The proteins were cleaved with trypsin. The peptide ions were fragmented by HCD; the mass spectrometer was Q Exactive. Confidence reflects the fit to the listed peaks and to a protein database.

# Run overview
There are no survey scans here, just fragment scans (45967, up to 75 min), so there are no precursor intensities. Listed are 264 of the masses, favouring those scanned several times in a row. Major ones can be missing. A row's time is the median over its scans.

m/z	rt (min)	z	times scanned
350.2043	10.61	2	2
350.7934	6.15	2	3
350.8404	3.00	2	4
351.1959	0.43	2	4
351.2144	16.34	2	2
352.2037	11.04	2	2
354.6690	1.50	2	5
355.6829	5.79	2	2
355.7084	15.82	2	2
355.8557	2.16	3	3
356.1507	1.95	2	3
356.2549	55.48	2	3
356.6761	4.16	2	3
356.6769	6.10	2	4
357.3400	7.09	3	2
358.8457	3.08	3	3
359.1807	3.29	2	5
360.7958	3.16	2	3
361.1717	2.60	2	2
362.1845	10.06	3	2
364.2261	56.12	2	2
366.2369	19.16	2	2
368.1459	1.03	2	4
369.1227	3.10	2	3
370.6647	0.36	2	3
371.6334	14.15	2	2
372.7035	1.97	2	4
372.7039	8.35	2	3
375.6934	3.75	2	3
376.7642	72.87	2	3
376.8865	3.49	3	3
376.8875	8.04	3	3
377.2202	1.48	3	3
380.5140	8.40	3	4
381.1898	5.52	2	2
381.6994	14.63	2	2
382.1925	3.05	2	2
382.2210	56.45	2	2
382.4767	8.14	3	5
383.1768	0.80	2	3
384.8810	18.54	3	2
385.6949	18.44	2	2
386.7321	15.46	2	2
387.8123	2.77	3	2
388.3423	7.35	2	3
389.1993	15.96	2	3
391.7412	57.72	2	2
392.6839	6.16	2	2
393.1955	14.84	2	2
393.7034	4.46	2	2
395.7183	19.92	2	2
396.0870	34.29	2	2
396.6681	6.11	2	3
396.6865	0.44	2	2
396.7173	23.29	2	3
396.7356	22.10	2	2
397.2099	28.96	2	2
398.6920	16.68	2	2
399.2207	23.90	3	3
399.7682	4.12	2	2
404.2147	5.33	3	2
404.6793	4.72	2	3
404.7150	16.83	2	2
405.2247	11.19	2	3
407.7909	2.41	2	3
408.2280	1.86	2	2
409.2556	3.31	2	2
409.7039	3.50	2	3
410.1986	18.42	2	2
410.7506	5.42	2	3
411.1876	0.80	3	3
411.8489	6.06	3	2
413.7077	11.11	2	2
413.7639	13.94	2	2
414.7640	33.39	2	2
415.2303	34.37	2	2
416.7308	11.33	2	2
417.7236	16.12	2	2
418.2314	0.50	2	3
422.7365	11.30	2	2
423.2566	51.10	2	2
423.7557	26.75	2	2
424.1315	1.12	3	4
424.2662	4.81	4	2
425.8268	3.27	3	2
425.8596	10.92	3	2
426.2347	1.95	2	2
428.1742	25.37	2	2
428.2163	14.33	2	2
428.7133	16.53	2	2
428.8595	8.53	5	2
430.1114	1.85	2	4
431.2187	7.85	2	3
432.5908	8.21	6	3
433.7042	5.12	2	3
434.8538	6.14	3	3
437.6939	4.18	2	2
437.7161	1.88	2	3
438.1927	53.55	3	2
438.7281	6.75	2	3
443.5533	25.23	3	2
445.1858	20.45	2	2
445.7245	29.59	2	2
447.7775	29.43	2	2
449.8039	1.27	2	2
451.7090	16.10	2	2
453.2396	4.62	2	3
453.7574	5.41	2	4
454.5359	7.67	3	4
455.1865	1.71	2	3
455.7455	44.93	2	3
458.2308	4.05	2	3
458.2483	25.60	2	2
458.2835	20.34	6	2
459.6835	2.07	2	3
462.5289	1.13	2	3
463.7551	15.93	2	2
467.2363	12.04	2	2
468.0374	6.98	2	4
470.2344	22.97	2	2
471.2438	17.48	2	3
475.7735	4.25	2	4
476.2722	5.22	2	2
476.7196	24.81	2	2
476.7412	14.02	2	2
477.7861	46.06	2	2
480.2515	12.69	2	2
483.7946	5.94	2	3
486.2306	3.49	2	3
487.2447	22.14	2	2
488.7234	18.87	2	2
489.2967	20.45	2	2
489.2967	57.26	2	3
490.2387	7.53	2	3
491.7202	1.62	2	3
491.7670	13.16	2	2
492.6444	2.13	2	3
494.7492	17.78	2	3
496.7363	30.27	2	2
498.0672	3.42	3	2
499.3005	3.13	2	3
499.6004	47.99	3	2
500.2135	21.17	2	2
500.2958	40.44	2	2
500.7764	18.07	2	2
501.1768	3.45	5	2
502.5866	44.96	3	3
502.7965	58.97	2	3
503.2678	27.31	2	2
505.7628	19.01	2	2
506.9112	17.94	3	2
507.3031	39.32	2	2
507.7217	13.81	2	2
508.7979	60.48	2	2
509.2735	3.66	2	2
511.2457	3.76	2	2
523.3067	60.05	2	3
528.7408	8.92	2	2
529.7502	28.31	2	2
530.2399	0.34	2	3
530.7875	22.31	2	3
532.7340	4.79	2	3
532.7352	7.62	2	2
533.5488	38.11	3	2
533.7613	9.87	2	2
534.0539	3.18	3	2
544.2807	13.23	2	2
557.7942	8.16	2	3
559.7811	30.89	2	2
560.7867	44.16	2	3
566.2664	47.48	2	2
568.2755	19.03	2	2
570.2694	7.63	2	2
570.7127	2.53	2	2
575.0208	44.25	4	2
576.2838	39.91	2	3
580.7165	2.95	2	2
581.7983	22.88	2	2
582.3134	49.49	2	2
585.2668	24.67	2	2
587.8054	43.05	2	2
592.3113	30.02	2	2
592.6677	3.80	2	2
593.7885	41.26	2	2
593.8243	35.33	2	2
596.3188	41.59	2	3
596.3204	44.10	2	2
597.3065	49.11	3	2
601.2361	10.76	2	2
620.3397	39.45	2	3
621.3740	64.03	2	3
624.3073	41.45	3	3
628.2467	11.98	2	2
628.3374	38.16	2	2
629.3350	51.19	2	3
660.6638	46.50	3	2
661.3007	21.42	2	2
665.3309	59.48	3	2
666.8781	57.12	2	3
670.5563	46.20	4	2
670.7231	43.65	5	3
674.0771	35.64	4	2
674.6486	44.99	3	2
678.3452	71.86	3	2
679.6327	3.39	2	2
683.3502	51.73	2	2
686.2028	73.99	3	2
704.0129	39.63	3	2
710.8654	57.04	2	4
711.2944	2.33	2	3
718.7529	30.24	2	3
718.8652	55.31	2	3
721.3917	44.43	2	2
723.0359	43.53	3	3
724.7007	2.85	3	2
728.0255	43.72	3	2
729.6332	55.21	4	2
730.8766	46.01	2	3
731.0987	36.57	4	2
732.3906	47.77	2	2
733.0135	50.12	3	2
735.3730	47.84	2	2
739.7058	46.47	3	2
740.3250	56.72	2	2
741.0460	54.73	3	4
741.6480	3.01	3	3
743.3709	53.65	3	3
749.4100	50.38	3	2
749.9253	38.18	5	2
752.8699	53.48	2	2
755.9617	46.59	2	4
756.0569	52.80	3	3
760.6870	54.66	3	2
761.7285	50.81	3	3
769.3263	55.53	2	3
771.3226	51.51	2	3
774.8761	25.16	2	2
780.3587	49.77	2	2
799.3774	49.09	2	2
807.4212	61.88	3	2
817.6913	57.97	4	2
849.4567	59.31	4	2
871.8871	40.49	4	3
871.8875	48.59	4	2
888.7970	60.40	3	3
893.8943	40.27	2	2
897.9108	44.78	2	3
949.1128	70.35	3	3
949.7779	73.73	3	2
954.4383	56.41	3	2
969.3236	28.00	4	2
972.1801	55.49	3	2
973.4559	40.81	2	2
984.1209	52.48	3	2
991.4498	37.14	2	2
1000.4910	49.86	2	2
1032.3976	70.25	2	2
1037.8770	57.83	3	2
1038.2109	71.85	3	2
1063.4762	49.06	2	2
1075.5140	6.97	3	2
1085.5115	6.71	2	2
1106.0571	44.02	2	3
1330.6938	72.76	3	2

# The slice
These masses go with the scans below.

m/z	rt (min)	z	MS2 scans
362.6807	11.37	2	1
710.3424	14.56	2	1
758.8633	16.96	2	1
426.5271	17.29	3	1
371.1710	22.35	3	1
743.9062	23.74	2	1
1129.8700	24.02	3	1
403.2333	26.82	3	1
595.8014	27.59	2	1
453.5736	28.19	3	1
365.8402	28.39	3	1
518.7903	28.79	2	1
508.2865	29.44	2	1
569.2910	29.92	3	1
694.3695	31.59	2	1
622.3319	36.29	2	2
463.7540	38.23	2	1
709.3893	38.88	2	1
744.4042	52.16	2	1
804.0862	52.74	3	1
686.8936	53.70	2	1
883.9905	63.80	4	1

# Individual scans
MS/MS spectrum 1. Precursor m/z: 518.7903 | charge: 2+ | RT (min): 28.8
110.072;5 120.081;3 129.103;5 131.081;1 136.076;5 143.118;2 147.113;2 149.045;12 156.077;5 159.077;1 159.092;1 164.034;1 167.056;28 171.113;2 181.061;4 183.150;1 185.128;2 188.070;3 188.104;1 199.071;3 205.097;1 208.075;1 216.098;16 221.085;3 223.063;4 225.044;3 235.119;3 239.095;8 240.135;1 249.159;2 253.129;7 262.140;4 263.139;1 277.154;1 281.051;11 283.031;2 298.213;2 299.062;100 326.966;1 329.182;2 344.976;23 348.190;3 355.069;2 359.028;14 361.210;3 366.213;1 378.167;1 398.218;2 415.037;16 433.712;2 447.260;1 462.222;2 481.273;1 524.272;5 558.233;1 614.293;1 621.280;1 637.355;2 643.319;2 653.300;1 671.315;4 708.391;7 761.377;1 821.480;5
Ion assignments: [(129.10, "y1-H2O"), (136.08, "Imm-Y"), (147.11, "y1"), (188.10, "a2"), (199.07, "b2-NH3"), (216.10, "b2"), (262.14, "y2"), (329.18, "b3"), (361.21, "y3"), (524.27, "y4"), (637.36, "y5"), (708.39, "y6"), (821.48, "y7")]
Best candidate: SQIAIYVDK, high, 99%

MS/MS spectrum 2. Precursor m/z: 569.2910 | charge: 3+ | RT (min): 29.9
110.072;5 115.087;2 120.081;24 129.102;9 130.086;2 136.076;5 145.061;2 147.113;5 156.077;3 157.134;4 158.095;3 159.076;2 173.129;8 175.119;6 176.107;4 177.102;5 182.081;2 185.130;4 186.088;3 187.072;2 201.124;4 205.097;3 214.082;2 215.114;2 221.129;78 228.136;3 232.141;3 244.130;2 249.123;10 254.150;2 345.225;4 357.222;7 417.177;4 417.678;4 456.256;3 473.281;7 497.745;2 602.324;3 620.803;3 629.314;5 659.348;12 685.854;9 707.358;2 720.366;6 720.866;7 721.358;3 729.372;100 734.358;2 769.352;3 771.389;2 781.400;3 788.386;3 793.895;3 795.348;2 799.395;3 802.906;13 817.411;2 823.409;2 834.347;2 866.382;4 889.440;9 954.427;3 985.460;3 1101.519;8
Ion assignments: [(120.08, "Imm-F"), (158.10, "y1-NH3"), (159.08, "internal EG-CO"), (173.13, "internal SI-CO"), (175.12, "y1"), (187.07, "internal EG"), (201.12, "internal SI"), (215.11, "y2-NH3"), (221.13, "a2"), (232.14, "y2"), (249.12, "b2"), (345.23, "y3"), (357.22, "internal SIR"), (456.26, "y4-NH3"), (473.28, "y4"), (602.32, "y5"), (620.80, "y11-NH3(2+)"), (629.31, "y11(2+)"), (659.35, "y6"), (685.85, "y12(2+)"), (720.37, "y13-H2O(2+)"), (720.87, "y13-H2O(2+) isotope"), (729.37, "y13(2+)"), (788.39, "y7"), (793.90, "y14-H2O(2+)"), (802.91, "y14(2+)"), (889.44, "y8"), (1101.52, "y10")]
Best candidate: TFSIRPDTEGEQLGR, high, 99%

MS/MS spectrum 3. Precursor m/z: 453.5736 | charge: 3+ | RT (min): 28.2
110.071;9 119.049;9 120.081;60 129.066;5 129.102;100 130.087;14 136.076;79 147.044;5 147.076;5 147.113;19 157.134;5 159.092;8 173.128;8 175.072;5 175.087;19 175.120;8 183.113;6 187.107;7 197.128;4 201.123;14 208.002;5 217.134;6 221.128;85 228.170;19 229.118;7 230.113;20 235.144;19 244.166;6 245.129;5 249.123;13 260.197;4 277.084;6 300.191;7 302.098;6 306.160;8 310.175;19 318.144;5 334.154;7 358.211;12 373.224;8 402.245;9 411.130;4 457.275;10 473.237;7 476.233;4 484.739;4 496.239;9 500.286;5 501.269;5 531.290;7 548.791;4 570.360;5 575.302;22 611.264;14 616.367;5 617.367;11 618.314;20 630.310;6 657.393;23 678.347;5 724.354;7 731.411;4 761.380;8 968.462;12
Ion assignments: [(120.08, "Imm-F"), (129.10, "y1-H2O"), (130.09, "y1-NH3"), (136.08, "Imm-Y"), (147.08, "y2-NH3(2+)"), (147.11, "y1"), (235.14, "a2"), (245.13, "b2-H2O"), (302.10, "internal DGE"), (310.18, "y2"), (358.21, "internal PFL"), (373.22, "b3-H2O"), (473.24, "internal PFLD"), (476.23, "y8-NH3(2+)"), (484.74, "y8(2+)"), (496.24, "y4"), (548.79, "y9(2+)"), (611.26, "y5"), (724.35, "y6"), (731.41, "b6-NH3"), (968.46, "y8")]
Best candidate: YVKPFLDGEYK, fairly high, 95%

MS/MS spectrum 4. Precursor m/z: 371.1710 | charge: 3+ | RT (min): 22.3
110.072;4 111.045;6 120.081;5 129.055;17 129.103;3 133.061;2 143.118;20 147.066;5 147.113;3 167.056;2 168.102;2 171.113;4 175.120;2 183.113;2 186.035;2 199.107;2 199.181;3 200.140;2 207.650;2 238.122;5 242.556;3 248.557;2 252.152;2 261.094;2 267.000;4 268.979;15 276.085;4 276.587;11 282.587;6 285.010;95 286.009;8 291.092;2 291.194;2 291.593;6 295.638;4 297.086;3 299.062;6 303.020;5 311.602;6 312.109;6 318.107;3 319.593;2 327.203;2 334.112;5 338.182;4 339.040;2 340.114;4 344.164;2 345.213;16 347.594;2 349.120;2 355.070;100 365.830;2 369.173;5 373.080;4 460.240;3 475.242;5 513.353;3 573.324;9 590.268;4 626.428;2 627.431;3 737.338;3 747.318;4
Ion assignments: [(110.07, "Imm-H"), (120.08, "Imm-F"), (175.12, "y1"), (238.12, "y3(2+)"), (295.64, "y4(2+)"), (338.18, "y2"), (369.17, "y5(2+)"), (475.24, "y3"), (590.27, "y4"), (737.34, "y5")]
Best candidate: M[Oxidation]NIFDHYR, fairly high, 90%

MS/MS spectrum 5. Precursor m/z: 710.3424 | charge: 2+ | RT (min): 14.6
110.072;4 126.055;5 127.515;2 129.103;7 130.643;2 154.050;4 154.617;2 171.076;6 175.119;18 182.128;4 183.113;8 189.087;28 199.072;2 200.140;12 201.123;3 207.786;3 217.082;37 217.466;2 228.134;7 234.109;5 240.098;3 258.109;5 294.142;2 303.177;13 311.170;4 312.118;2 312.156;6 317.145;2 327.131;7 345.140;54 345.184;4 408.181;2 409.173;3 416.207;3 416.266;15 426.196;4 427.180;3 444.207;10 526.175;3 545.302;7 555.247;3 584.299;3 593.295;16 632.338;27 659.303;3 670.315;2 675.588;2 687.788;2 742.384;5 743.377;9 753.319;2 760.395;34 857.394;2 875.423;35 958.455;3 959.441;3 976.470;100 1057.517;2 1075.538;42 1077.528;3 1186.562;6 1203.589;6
Ion assignments: [(175.12, "y1"), (183.11, "internal VT-H2O"), (189.09, "a2"), (199.07, "b2-H2O"), (200.14, "internal QV-CO"), (201.12, "internal VT"), (217.08, "b2"), (228.13, "internal QV"), (240.10, "internal EQ-H2O"), (258.11, "internal EQ"), (303.18, "y2"), (317.15, "a3"), (327.13, "b3-H2O"), (345.14, "b3"), (416.27, "y3"), (426.20, "b4-H2O"), (427.18, "b4-NH3"), (444.21, "b4"), (545.30, "y4"), (593.30, "y10-H2O(2+)"), (632.34, "y5"), (742.38, "y6-H2O"), (760.40, "y6"), (875.42, "y7"), (958.46, "y8-H2O"), (959.44, "y8-NH3"), (976.47, "y8"), (1075.54, "y9"), (1186.56, "y10-NH3"), (1203.59, "y10")]
Best candidate: SEQVTDQSEIQR, high, 99%

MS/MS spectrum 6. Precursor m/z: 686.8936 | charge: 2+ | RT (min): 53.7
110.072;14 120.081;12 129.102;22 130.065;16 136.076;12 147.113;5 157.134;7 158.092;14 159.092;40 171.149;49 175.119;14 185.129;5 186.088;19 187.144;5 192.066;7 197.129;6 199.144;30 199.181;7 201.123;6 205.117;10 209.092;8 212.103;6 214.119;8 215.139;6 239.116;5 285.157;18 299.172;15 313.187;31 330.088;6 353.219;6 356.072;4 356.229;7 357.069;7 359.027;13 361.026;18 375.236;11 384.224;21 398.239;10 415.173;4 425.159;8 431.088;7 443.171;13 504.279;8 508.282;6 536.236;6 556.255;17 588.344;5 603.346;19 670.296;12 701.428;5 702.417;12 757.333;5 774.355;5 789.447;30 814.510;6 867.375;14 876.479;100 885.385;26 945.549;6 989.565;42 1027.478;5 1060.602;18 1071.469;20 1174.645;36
Ion assignments: [(157.13, "internal AL-CO"), (158.09, "y1-NH3"), (171.15, "a2"), (175.12, "y1"), (185.13, "internal AL"), (186.09, "internal NA"), (199.14, "b2"), (201.12, "internal LS"), (214.12, "internal VN"), (285.16, "internal VNA"), (299.17, "internal NAL"), (313.19, "b3"), (356.23, "a4"), (375.24, "y3"), (384.22, "b4"), (398.24, "internal VNAL"), (504.28, "y4"), (603.35, "y5"), (702.42, "y6"), (789.45, "y7"), (876.48, "y8"), (989.57, "y9"), (1060.60, "y10"), (1174.65, "y11")]
Best candidate: VVNALSSVVESLR, high, 99%

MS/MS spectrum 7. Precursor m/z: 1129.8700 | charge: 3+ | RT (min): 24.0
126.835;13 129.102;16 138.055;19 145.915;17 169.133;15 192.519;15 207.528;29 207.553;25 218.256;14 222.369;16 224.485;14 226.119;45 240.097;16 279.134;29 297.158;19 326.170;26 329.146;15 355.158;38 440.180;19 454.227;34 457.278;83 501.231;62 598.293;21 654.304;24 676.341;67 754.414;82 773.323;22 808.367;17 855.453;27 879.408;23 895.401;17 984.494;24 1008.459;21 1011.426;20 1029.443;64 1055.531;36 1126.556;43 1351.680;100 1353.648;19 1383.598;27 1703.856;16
Ion assignments: [(129.10, "y1-H2O"), (226.12, "internal QP"), (326.17, "internal PVE"), (329.15, "internal EQA"), (355.16, "internal QPE"), (454.23, "internal EQPV"), (457.28, "y5"), (654.30, "internal PVEQAE"), (676.34, "y14(2+)"), (754.41, "y8"), (773.32, "b6"), (855.45, "y9"), (984.49, "y10"), (1011.43, "b8-H2O"), (1029.44, "b8"), (1055.53, "y11"), (1126.56, "y12"), (1351.68, "y14"), (1383.60, "b11")]
Best candidate: EKEEEQQQPEQPVEQAEPQAAETPAEPAAAK, fairly high, 90%

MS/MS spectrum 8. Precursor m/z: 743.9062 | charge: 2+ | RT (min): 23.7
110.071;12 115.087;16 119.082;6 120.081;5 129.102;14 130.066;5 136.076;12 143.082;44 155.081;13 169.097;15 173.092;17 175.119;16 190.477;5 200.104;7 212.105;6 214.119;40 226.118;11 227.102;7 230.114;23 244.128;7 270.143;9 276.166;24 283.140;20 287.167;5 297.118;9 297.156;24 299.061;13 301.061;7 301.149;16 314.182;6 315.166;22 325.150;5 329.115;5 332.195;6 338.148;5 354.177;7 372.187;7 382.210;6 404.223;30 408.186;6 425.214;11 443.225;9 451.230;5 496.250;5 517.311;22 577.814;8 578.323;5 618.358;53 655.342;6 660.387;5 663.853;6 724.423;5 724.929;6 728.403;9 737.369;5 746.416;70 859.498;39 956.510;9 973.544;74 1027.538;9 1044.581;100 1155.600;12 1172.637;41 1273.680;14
Ion assignments: [(115.09, "a2"), (143.08, "b2"), (155.08, "internal AT-H2O"), (173.09, "internal AT"), (175.12, "y1"), (200.10, "internal QA"), (214.12, "b3"), (226.12, "internal AAT-H2O"), (230.11, "internal TQ"), (244.13, "internal AAT"), (276.17, "y2"), (283.14, "internal ATQ-H2O"), (297.16, "b4-H2O"), (301.15, "internal ATQ"), (315.17, "b4"), (372.19, "internal AATQ"), (404.22, "y3"), (425.21, "b5-H2O"), (443.23, "b5"), (496.25, "b6-H2O"), (517.31, "y4"), (577.81, "y10-H2O(2+)"), (618.36, "y5"), (663.85, "y12-H2O(2+)"), (728.40, "y6-H2O"), (746.42, "y6"), (859.50, "y7"), (956.51, "y8-NH3"), (973.54, "y8"), (1044.58, "y9"), (1155.60, "y10-NH3"), (1172.64, "y10"), (1273.68, "y11")]
Best candidate: AAATQANLQTLQTR, high, 99%

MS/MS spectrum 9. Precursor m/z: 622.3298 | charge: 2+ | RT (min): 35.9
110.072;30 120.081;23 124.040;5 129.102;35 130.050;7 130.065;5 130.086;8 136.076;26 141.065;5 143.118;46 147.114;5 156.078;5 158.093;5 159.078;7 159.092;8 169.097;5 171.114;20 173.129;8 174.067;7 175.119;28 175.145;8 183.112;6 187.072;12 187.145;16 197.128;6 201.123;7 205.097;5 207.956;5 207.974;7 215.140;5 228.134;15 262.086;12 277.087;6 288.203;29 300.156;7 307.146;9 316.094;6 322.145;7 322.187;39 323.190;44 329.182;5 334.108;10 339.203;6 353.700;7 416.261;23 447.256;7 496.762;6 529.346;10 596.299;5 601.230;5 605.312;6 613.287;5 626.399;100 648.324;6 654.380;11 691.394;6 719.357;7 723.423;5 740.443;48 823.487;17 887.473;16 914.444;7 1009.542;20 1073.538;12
Ion assignments: [(143.12, "a2"), (158.09, "y1-NH3"), (159.08, "internal GE-CO"), (171.11, "b2"), (175.12, "y1"), (187.07, "internal GE"), (228.13, "b3"), (262.09, "internal M[Oxidation]N"), (277.09, "internal EM[Oxidation]"), (288.20, "y2"), (300.16, "internal LGE"), (316.09, "internal GEM[Oxidation]-H2O"), (334.11, "internal GEM[Oxidation]"), (339.20, "internal PLQ"), (416.26, "y3"), (529.35, "y4"), (601.23, "b6-NH3"), (626.40, "y5"), (740.44, "y6"), (887.47, "y7"), (1009.54, "y9-CH4SO"), (1073.54, "y9")]
Best candidate: GLGEM[Oxidation]NPLQLR, high, 99%

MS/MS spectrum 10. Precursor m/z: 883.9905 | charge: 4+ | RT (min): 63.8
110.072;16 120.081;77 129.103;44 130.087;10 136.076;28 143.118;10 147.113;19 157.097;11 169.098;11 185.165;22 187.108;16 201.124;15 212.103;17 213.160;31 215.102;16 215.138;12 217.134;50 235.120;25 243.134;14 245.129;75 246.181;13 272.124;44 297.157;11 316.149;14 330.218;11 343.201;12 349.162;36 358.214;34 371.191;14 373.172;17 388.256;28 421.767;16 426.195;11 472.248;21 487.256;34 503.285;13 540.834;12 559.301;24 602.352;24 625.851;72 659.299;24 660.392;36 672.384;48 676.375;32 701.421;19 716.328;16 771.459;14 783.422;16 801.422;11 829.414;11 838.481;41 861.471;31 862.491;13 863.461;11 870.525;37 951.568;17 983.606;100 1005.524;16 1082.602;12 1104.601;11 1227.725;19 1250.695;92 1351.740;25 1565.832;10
Ion assignments: [(110.07, "Imm-H"), (120.08, "Imm-F"), (129.10, "y1-H2O"), (130.09, "y1-NH3"), (147.11, "y1"), (157.10, "internal GV"), (169.10, "internal PA"), (185.17, "a2"), (187.11, "internal VD-CO"), (201.12, "internal VT"), (212.10, "internal NP"), (213.16, "b2"), (215.10, "internal VD"), (215.14, "internal IE-CO"), (217.13, "internal PF-CO"), (235.12, "internal PH"), (243.13, "internal IE"), (245.13, "internal PF"), (246.18, "y2"), (272.12, "internal GVD"), (316.15, "internal DVT"), (349.16, "internal PHN"), (358.21, "internal IPF"), (371.19, "internal GVDV"), (388.26, "y4"), (487.26, "internal PFIE"), (503.29, "y5"), (540.83, "b10(2+)"), (559.30, "internal PHNPI"), (602.35, "y6"), (625.85, "y12(2+)"), (672.38, "internal PHNPII"), (676.38, "y13(2+)"), (701.42, "y7"), (783.42, "y15(2+)"), (838.48, "y8"), (861.47, "y17(2+)"), (870.53, "b8"), (951.57, "y9"), (983.61, "b9"), (1082.60, "y10"), (1227.73, "b11"), (1250.70, "y12"), (1351.74, "y13"), (1565.83, "y15")]
Best candidate: LVVPHNPIIPFIEGDGIGVDVTPAMIHVVDAAVK, high, 99%

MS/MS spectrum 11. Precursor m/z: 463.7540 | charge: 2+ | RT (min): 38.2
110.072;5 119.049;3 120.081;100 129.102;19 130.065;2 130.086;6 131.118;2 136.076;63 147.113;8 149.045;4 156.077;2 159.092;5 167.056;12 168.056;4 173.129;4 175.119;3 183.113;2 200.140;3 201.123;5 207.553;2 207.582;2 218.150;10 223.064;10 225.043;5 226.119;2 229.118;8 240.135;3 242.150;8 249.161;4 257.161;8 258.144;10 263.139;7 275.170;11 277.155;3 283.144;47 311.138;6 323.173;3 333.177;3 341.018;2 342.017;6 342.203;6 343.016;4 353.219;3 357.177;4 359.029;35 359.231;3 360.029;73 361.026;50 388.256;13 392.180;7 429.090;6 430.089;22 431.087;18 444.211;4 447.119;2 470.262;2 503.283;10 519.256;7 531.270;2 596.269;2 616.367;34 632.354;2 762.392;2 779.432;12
Ion assignments: [(120.08, "Imm-F"), (129.10, "y1-H2O"), (130.09, "y1-NH3"), (136.08, "Imm-Y"), (147.11, "y1"), (201.12, "internal LD-CO"), (229.12, "internal LD"), (242.15, "internal LQ"), (249.16, "internal YL-CO"), (257.16, "y2-H2O"), (258.14, "y2-NH3"), (275.17, "y2"), (277.16, "internal YL"), (283.14, "a2"), (311.14, "b2"), (342.20, "internal LDL"), (357.18, "internal DLQ"), (388.26, "y3"), (392.18, "internal YLD"), (470.26, "internal LDLQ"), (503.28, "y4"), (616.37, "y5"), (779.43, "y6")]
Best candidate: FYLDLQK, high, 99%

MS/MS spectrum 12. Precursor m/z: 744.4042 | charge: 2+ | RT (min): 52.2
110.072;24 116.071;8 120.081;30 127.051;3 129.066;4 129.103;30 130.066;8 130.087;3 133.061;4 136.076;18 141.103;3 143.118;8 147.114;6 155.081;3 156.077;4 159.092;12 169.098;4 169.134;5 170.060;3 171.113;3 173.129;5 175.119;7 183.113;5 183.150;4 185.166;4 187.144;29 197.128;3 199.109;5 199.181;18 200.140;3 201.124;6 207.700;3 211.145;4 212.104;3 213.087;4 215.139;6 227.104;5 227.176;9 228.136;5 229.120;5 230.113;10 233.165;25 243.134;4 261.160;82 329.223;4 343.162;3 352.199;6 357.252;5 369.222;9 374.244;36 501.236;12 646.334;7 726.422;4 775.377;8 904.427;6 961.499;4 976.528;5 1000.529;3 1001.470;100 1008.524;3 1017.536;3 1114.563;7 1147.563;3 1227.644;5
Ion assignments: [(120.08, "Imm-F"), (136.08, "Imm-Y"), (175.12, "y1"), (183.15, "internal IP-CO"), (199.11, "internal PE-CO"), (199.18, "internal LI-CO"), (211.15, "internal IP"), (212.10, "internal NP"), (227.10, "internal PE"), (227.18, "internal LI"), (233.17, "a2"), (261.16, "b2"), (352.20, "y3-NH3"), (369.22, "y3"), (374.24, "b3"), (501.24, "y8(2+)"), (646.33, "y5"), (775.38, "y6"), (904.43, "y7"), (1001.47, "y8"), (1114.56, "y9"), (1227.64, "y10")]
Best candidate: LFLIPEEYNPPR, high, 99%

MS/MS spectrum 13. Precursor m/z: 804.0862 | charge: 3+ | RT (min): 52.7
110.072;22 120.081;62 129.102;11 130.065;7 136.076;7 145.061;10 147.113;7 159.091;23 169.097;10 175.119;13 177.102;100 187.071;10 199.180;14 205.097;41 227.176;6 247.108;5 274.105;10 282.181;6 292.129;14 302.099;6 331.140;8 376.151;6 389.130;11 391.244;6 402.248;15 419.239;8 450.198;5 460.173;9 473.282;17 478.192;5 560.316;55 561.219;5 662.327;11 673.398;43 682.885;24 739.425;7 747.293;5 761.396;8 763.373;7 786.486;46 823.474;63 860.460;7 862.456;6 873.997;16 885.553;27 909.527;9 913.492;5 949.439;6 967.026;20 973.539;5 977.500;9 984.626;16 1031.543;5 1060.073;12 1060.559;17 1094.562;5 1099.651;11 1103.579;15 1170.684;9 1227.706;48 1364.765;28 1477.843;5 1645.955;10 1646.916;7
Ion assignments: [(110.07, "Imm-H"), (120.08, "Imm-F"), (145.06, "internal SG"), (169.10, "internal PA"), (175.12, "y1"), (177.10, "a2"), (187.07, "internal GE"), (199.18, "internal LI-CO"), (205.10, "b2"), (227.18, "internal LI"), (274.11, "internal SGE"), (282.18, "internal PAL"), (292.13, "b3"), (302.10, "internal GED"), (331.14, "b4-H2O"), (389.13, "internal SGED"), (402.25, "y4"), (419.24, "internal PALH"), (450.20, "a5"), (473.28, "y5"), (478.19, "b5"), (560.32, "y6"), (673.40, "y7"), (682.89, "y14(2+)"), (739.43, "y15(2+)"), (747.29, "b8-H2O"), (786.49, "y8"), (823.47, "y17(2+)"), (874.00, "y18(2+)"), (885.55, "y9"), (909.53, "y19(2+)"), (967.03, "y20(2+)"), (984.63, "y10"), (1031.54, "y21(2+)"), (1060.07, "y22(2+)"), (1094.56, "y23-H2O(2+)"), (1099.65, "y11"), (1103.58, "y23(2+)"), (1170.68, "y12"), (1227.71, "y13"), (1364.77, "y14"), (1477.84, "y15"), (1645.96, "y17")]
Best candidate: GFSGEDATPALHGADVVLISAGVAR, high, 99%

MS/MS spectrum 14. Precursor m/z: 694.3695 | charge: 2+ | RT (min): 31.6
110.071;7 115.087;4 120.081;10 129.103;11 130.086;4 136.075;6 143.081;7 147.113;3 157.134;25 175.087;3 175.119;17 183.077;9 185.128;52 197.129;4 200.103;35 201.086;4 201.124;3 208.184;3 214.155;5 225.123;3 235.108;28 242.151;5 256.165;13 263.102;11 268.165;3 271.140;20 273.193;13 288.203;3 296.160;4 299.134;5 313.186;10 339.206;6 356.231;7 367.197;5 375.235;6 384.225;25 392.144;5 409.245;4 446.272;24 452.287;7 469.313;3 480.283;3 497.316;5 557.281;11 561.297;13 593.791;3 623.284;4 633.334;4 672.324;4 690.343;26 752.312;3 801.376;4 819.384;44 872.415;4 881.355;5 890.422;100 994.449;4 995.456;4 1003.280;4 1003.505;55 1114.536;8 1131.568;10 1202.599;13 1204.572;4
Ion assignments: [(115.09, "internal AA-CO"), (143.08, "internal AA"), (157.13, "a2"), (175.12, "y1"), (183.08, "internal AE-H2O"), (185.13, "b2"), (200.10, "internal AQ"), (201.09, "internal AE"), (201.12, "internal SL"), (214.16, "internal QL-CO"), (242.15, "internal QL"), (256.17, "b3"), (271.14, "internal AAQ"), (288.20, "y2"), (313.19, "internal AQL"), (356.23, "a4"), (367.20, "b4-NH3"), (375.24, "y3"), (384.23, "b4"), (446.27, "y4"), (480.28, "b5-NH3"), (557.28, "y10-H2O(2+)"), (561.30, "y5"), (672.32, "y6-H2O"), (690.34, "y6"), (801.38, "y7-H2O"), (819.38, "y7"), (872.42, "y8-H2O"), (890.42, "y8"), (1003.51, "y9"), (1114.54, "y10-NH3"), (1131.57, "y10"), (1202.60, "y11")]
Best candidate: LAAQLAEEDASLR with an M+1 precursor, high, 99%

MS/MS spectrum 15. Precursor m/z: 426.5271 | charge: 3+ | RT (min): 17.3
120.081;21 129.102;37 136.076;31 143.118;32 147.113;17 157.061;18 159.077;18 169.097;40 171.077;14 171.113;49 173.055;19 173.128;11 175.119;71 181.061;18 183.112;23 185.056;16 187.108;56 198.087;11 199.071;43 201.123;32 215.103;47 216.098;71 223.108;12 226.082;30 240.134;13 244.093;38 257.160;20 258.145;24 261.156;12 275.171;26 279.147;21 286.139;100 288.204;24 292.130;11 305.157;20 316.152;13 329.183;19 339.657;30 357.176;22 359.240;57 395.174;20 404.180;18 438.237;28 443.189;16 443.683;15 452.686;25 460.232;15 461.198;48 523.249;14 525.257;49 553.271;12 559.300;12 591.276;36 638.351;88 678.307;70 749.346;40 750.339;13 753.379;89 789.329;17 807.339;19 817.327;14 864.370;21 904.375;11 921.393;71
Ion assignments: -
Best candidate: unidentified

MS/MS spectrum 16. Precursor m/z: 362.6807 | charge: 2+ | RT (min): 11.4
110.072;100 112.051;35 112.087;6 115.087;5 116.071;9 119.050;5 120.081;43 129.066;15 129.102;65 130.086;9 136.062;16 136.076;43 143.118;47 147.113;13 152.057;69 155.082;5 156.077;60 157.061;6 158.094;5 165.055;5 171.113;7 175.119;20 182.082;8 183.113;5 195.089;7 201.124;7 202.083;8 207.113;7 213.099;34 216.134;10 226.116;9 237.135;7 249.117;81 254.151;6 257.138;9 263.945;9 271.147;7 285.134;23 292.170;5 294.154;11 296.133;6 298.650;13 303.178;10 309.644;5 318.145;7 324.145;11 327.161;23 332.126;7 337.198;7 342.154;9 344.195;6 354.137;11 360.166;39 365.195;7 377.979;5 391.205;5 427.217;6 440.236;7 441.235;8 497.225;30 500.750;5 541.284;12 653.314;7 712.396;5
Ion assignments: [(110.07, "Imm-H"), (120.08, "Imm-F"), (129.07, "b2"), (156.08, "y1"), (195.09, "y2-H2O"), (213.10, "y2"), (237.14, "internal VH"), (249.12, "y4(2+)"), (257.14, "internal HF-CO"), (285.13, "internal HF"), (294.15, "internal GVH"), (298.65, "y5(2+)"), (327.16, "y6(2+)"), (337.20, "a4"), (342.15, "y3-H2O"), (360.17, "y3"), (365.20, "b4"), (497.23, "y4"), (653.31, "y6")]
Best candidate: AGVHFGH, high, 99%

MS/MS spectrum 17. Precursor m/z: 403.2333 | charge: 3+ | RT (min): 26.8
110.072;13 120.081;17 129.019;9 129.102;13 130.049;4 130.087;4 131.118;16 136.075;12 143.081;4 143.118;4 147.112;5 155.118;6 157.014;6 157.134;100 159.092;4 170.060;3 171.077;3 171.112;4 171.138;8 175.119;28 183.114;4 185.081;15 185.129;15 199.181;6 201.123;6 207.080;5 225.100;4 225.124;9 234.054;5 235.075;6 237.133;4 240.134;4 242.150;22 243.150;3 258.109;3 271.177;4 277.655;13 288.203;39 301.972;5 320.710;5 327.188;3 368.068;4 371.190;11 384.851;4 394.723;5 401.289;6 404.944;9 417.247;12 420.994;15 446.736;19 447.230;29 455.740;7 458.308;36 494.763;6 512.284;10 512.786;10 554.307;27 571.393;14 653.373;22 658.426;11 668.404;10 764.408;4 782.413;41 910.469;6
Ion assignments: [(110.07, "Imm-H"), (157.13, "a2"), (175.12, "y1"), (185.13, "b2"), (237.13, "internal VH"), (242.15, "internal LQ"), (258.11, "internal QE"), (271.18, "y2-NH3"), (277.66, "y4(2+)"), (288.20, "y2"), (327.19, "y5(2+)"), (371.19, "internal LQE"), (417.25, "y3"), (446.74, "y7-H2O(2+)"), (447.23, "y7-NH3(2+)"), (455.74, "y7(2+)"), (512.28, "y8(2+)"), (512.79, "y8(2+) isotope"), (554.31, "y4"), (653.37, "y5"), (764.41, "y6-H2O"), (782.41, "y6"), (910.47, "y7")]
Best candidate: AILQEVHEIR, high, 99%

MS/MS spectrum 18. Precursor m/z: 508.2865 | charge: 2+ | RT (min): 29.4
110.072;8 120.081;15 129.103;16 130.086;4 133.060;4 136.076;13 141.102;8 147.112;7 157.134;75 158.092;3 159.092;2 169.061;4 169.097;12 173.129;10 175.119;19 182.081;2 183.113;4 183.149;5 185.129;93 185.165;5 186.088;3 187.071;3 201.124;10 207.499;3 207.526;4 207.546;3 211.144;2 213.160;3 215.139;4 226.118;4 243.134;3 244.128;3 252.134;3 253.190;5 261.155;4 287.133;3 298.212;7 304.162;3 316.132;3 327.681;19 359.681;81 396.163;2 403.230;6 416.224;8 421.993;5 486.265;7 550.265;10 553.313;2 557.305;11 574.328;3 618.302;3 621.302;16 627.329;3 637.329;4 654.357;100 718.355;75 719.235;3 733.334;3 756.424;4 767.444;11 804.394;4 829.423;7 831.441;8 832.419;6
Ion assignments: [(141.10, "internal PA-CO"), (157.13, "a2"), (158.09, "y1-NH3"), (169.10, "internal PA"), (175.12, "y1"), (183.15, "internal LP-CO"), (185.13, "b2"), (211.14, "internal LP"), (287.13, "y2-NH3"), (298.21, "b3"), (304.16, "y2"), (316.13, "internal PAM[Oxidation]"), (327.68, "y6-CH4SO(2+)"), (359.68, "y6(2+)"), (403.23, "y3"), (416.22, "y7(2+)"), (486.27, "y4-CH4SO"), (550.27, "y4"), (557.31, "y5-CH4SO"), (621.30, "y5"), (654.36, "y6-CH4SO"), (718.36, "y6"), (767.44, "y7-CH4SO"), (831.44, "y7")]
Best candidate: ALLPAM[Oxidation]VER, high, 99%

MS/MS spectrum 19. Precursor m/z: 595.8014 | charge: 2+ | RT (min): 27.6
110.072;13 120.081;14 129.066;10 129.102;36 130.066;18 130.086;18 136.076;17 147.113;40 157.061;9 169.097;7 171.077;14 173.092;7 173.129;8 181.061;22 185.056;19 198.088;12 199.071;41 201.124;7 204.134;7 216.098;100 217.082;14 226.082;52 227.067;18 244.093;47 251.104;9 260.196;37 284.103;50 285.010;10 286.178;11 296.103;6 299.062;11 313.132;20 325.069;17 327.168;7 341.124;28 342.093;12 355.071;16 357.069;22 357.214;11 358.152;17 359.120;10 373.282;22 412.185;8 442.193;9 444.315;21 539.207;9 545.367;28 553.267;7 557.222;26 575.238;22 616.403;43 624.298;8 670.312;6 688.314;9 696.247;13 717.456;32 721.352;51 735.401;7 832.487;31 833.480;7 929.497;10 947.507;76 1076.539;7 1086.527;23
Ion assignments: [(129.10, "y1-H2O"), (130.09, "y1-NH3"), (147.11, "y1"), (173.09, "internal TA"), (199.07, "internal DT-H2O"), (216.10, "a2"), (217.08, "internal DT"), (226.08, "b2-H2O"), (227.07, "b2-NH3"), (244.09, "b2"), (260.20, "y2"), (286.18, "internal TAI"), (342.09, "b3-NH3"), (357.21, "internal ATAI"), (359.12, "b3"), (373.28, "y3"), (444.32, "y4"), (545.37, "y5"), (616.40, "y6"), (717.46, "y7"), (832.49, "y8"), (929.50, "y9-H2O"), (947.51, "y9"), (1076.54, "y10")]
Best candidate: NEDDTATAILK, high, 99%

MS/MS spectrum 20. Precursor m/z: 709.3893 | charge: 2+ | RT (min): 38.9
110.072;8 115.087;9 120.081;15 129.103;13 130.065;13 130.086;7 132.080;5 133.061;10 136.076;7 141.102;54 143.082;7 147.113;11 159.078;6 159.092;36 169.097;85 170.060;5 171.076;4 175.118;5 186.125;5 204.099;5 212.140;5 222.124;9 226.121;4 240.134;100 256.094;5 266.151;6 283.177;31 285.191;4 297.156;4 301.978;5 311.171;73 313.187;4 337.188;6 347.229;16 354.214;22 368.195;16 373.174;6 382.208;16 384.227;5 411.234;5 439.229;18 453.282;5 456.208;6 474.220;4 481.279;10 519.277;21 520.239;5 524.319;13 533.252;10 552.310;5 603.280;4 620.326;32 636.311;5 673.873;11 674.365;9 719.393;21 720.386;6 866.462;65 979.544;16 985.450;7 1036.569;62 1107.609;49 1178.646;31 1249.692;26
Ion assignments: [(115.09, "internal AA-CO"), (120.08, "Imm-F"), (129.10, "y1-H2O"), (130.09, "y1-NH3"), (141.10, "a2"), (143.08, "internal AA"), (147.11, "y1"), (159.08, "internal TG"), (169.10, "b2"), (212.14, "a3"), (222.12, "b3-H2O"), (240.13, "b3"), (283.18, "a4"), (311.17, "b4"), (313.19, "internal AAGI"), (347.23, "y3"), (354.21, "a5"), (368.20, "internal PAAAG"), (373.17, "internal VTGD"), (382.21, "b5"), (411.23, "a6"), (439.23, "b6"), (481.28, "internal PAAAGI"), (519.28, "y5"), (524.32, "a7"), (552.31, "b7"), (620.33, "y6"), (673.87, "y14(2+)"), (719.39, "y7"), (866.46, "y8"), (979.54, "y9"), (1036.57, "y10"), (1107.61, "y11"), (1178.65, "y12")]
Best candidate: APAAAGIFVTGDTVK, high, 99%

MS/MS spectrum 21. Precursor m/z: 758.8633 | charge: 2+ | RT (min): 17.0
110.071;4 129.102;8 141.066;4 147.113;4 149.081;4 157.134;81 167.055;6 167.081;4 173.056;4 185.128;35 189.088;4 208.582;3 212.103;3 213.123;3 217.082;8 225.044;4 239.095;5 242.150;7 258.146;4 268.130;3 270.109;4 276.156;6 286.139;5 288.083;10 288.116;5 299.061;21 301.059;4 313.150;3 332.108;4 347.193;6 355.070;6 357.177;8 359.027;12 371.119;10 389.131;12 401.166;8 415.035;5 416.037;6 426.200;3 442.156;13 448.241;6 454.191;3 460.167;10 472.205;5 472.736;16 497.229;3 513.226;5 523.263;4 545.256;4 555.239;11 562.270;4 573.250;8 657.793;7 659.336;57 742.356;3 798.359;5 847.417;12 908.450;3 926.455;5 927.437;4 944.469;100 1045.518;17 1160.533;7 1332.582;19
Ion assignments: [(129.10, "y1-H2O"), (147.11, "y1"), (157.13, "a2"), (173.06, "internal GD"), (185.13, "b2"), (189.09, "internal ST"), (212.10, "internal PN"), (217.08, "internal DT"), (242.15, "b3"), (258.15, "y2-H2O"), (276.16, "y2"), (286.14, "internal IGD"), (288.08, "internal GDD"), (313.15, "internal TPN"), (332.11, "internal DDT"), (347.19, "y3"), (357.18, "b4"), (389.13, "internal GDDT"), (401.17, "internal IGDD"), (448.24, "y4"), (454.19, "b5-H2O"), (472.21, "b5"), (472.74, "y9(2+)"), (523.26, "y10(2+)"), (545.26, "y5-NH3"), (555.24, "b6-H2O"), (573.25, "b6"), (657.79, "y13-H2O(2+)"), (659.34, "y6"), (847.42, "y8"), (926.46, "y9-H2O"), (927.44, "y9-NH3"), (944.47, "y9"), (1045.52, "y10"), (1160.53, "y11"), (1332.58, "y13")]
Best candidate: AIGDDTPSTPNTAEK, high, 99%

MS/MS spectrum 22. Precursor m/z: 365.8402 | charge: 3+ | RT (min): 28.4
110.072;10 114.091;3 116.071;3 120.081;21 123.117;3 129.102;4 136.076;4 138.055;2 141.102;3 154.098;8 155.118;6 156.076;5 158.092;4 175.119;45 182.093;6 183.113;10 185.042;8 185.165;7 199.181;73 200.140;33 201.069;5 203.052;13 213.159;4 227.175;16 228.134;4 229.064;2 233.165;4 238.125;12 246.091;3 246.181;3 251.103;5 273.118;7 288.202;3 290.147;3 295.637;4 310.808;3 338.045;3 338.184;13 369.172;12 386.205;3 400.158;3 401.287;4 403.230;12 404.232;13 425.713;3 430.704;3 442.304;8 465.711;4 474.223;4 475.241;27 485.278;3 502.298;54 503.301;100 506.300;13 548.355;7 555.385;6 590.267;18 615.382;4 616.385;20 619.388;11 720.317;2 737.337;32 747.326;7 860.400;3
Against scan 4, this peptide measures about 15.99 Da lighter. The peaks in common include scan 4's y1, y2, y3, y3(2+), y4, y4(2+), y5 and y5(2+).
Ion assignments: [(110.07, "Imm-H"), (120.08, "Imm-F"), (136.08, "Imm-Y"), (158.09, "y1-NH3"), (175.12, "y1"), (229.06, "b2-NH3"), (238.13, "y3(2+)"), (246.09, "b2"), (295.64, "y4(2+)"), (338.18, "y2"), (369.17, "y5(2+)"), (400.16, "internal FDH"), (425.71, "y6(2+)"), (474.22, "y7-NH3(2+)"), (475.24, "y3"), (590.27, "y4"), (720.32, "y5-NH3"), (737.34, "y5")]
Best candidate: MNIFDHYR, high, 99%

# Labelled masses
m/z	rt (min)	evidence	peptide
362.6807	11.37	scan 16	AGVHFGH
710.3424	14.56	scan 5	SEQVTDQSEIQR
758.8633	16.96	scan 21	AIGDDTPSTPNTAEK
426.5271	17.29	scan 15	unassigned
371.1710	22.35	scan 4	M[Oxidation]NIFDHYR
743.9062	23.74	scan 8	AAATQANLQTLQTR
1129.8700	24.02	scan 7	EKEEEQQQPEQPVEQAEPQAAETPAEPAAAK
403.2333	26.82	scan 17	AILQEVHEIR
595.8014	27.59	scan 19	NEDDTATAILK
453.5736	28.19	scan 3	YVKPFLDGEYK
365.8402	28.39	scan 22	MNIFDHYR
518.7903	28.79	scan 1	SQIAIYVDK
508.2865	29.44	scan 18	ALLPAM[Oxidation]VER
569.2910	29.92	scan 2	TFSIRPDTEGEQLGR
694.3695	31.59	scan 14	LAAQLAEEDASLR with an M+1 precursor
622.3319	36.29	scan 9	GLGEM[Oxidation]NPLQLR
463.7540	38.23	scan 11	FYLDLQK
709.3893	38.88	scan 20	APAAAGIFVTGDTVK
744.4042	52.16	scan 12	LFLIPEEYNPPR
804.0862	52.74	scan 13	GFSGEDATPALHGADVVLISAGVAR
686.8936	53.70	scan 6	VVNALSSVVESLR
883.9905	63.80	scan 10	LVVPHNPIIPFIEGDGIGVDVTPAMIHVVDAAVK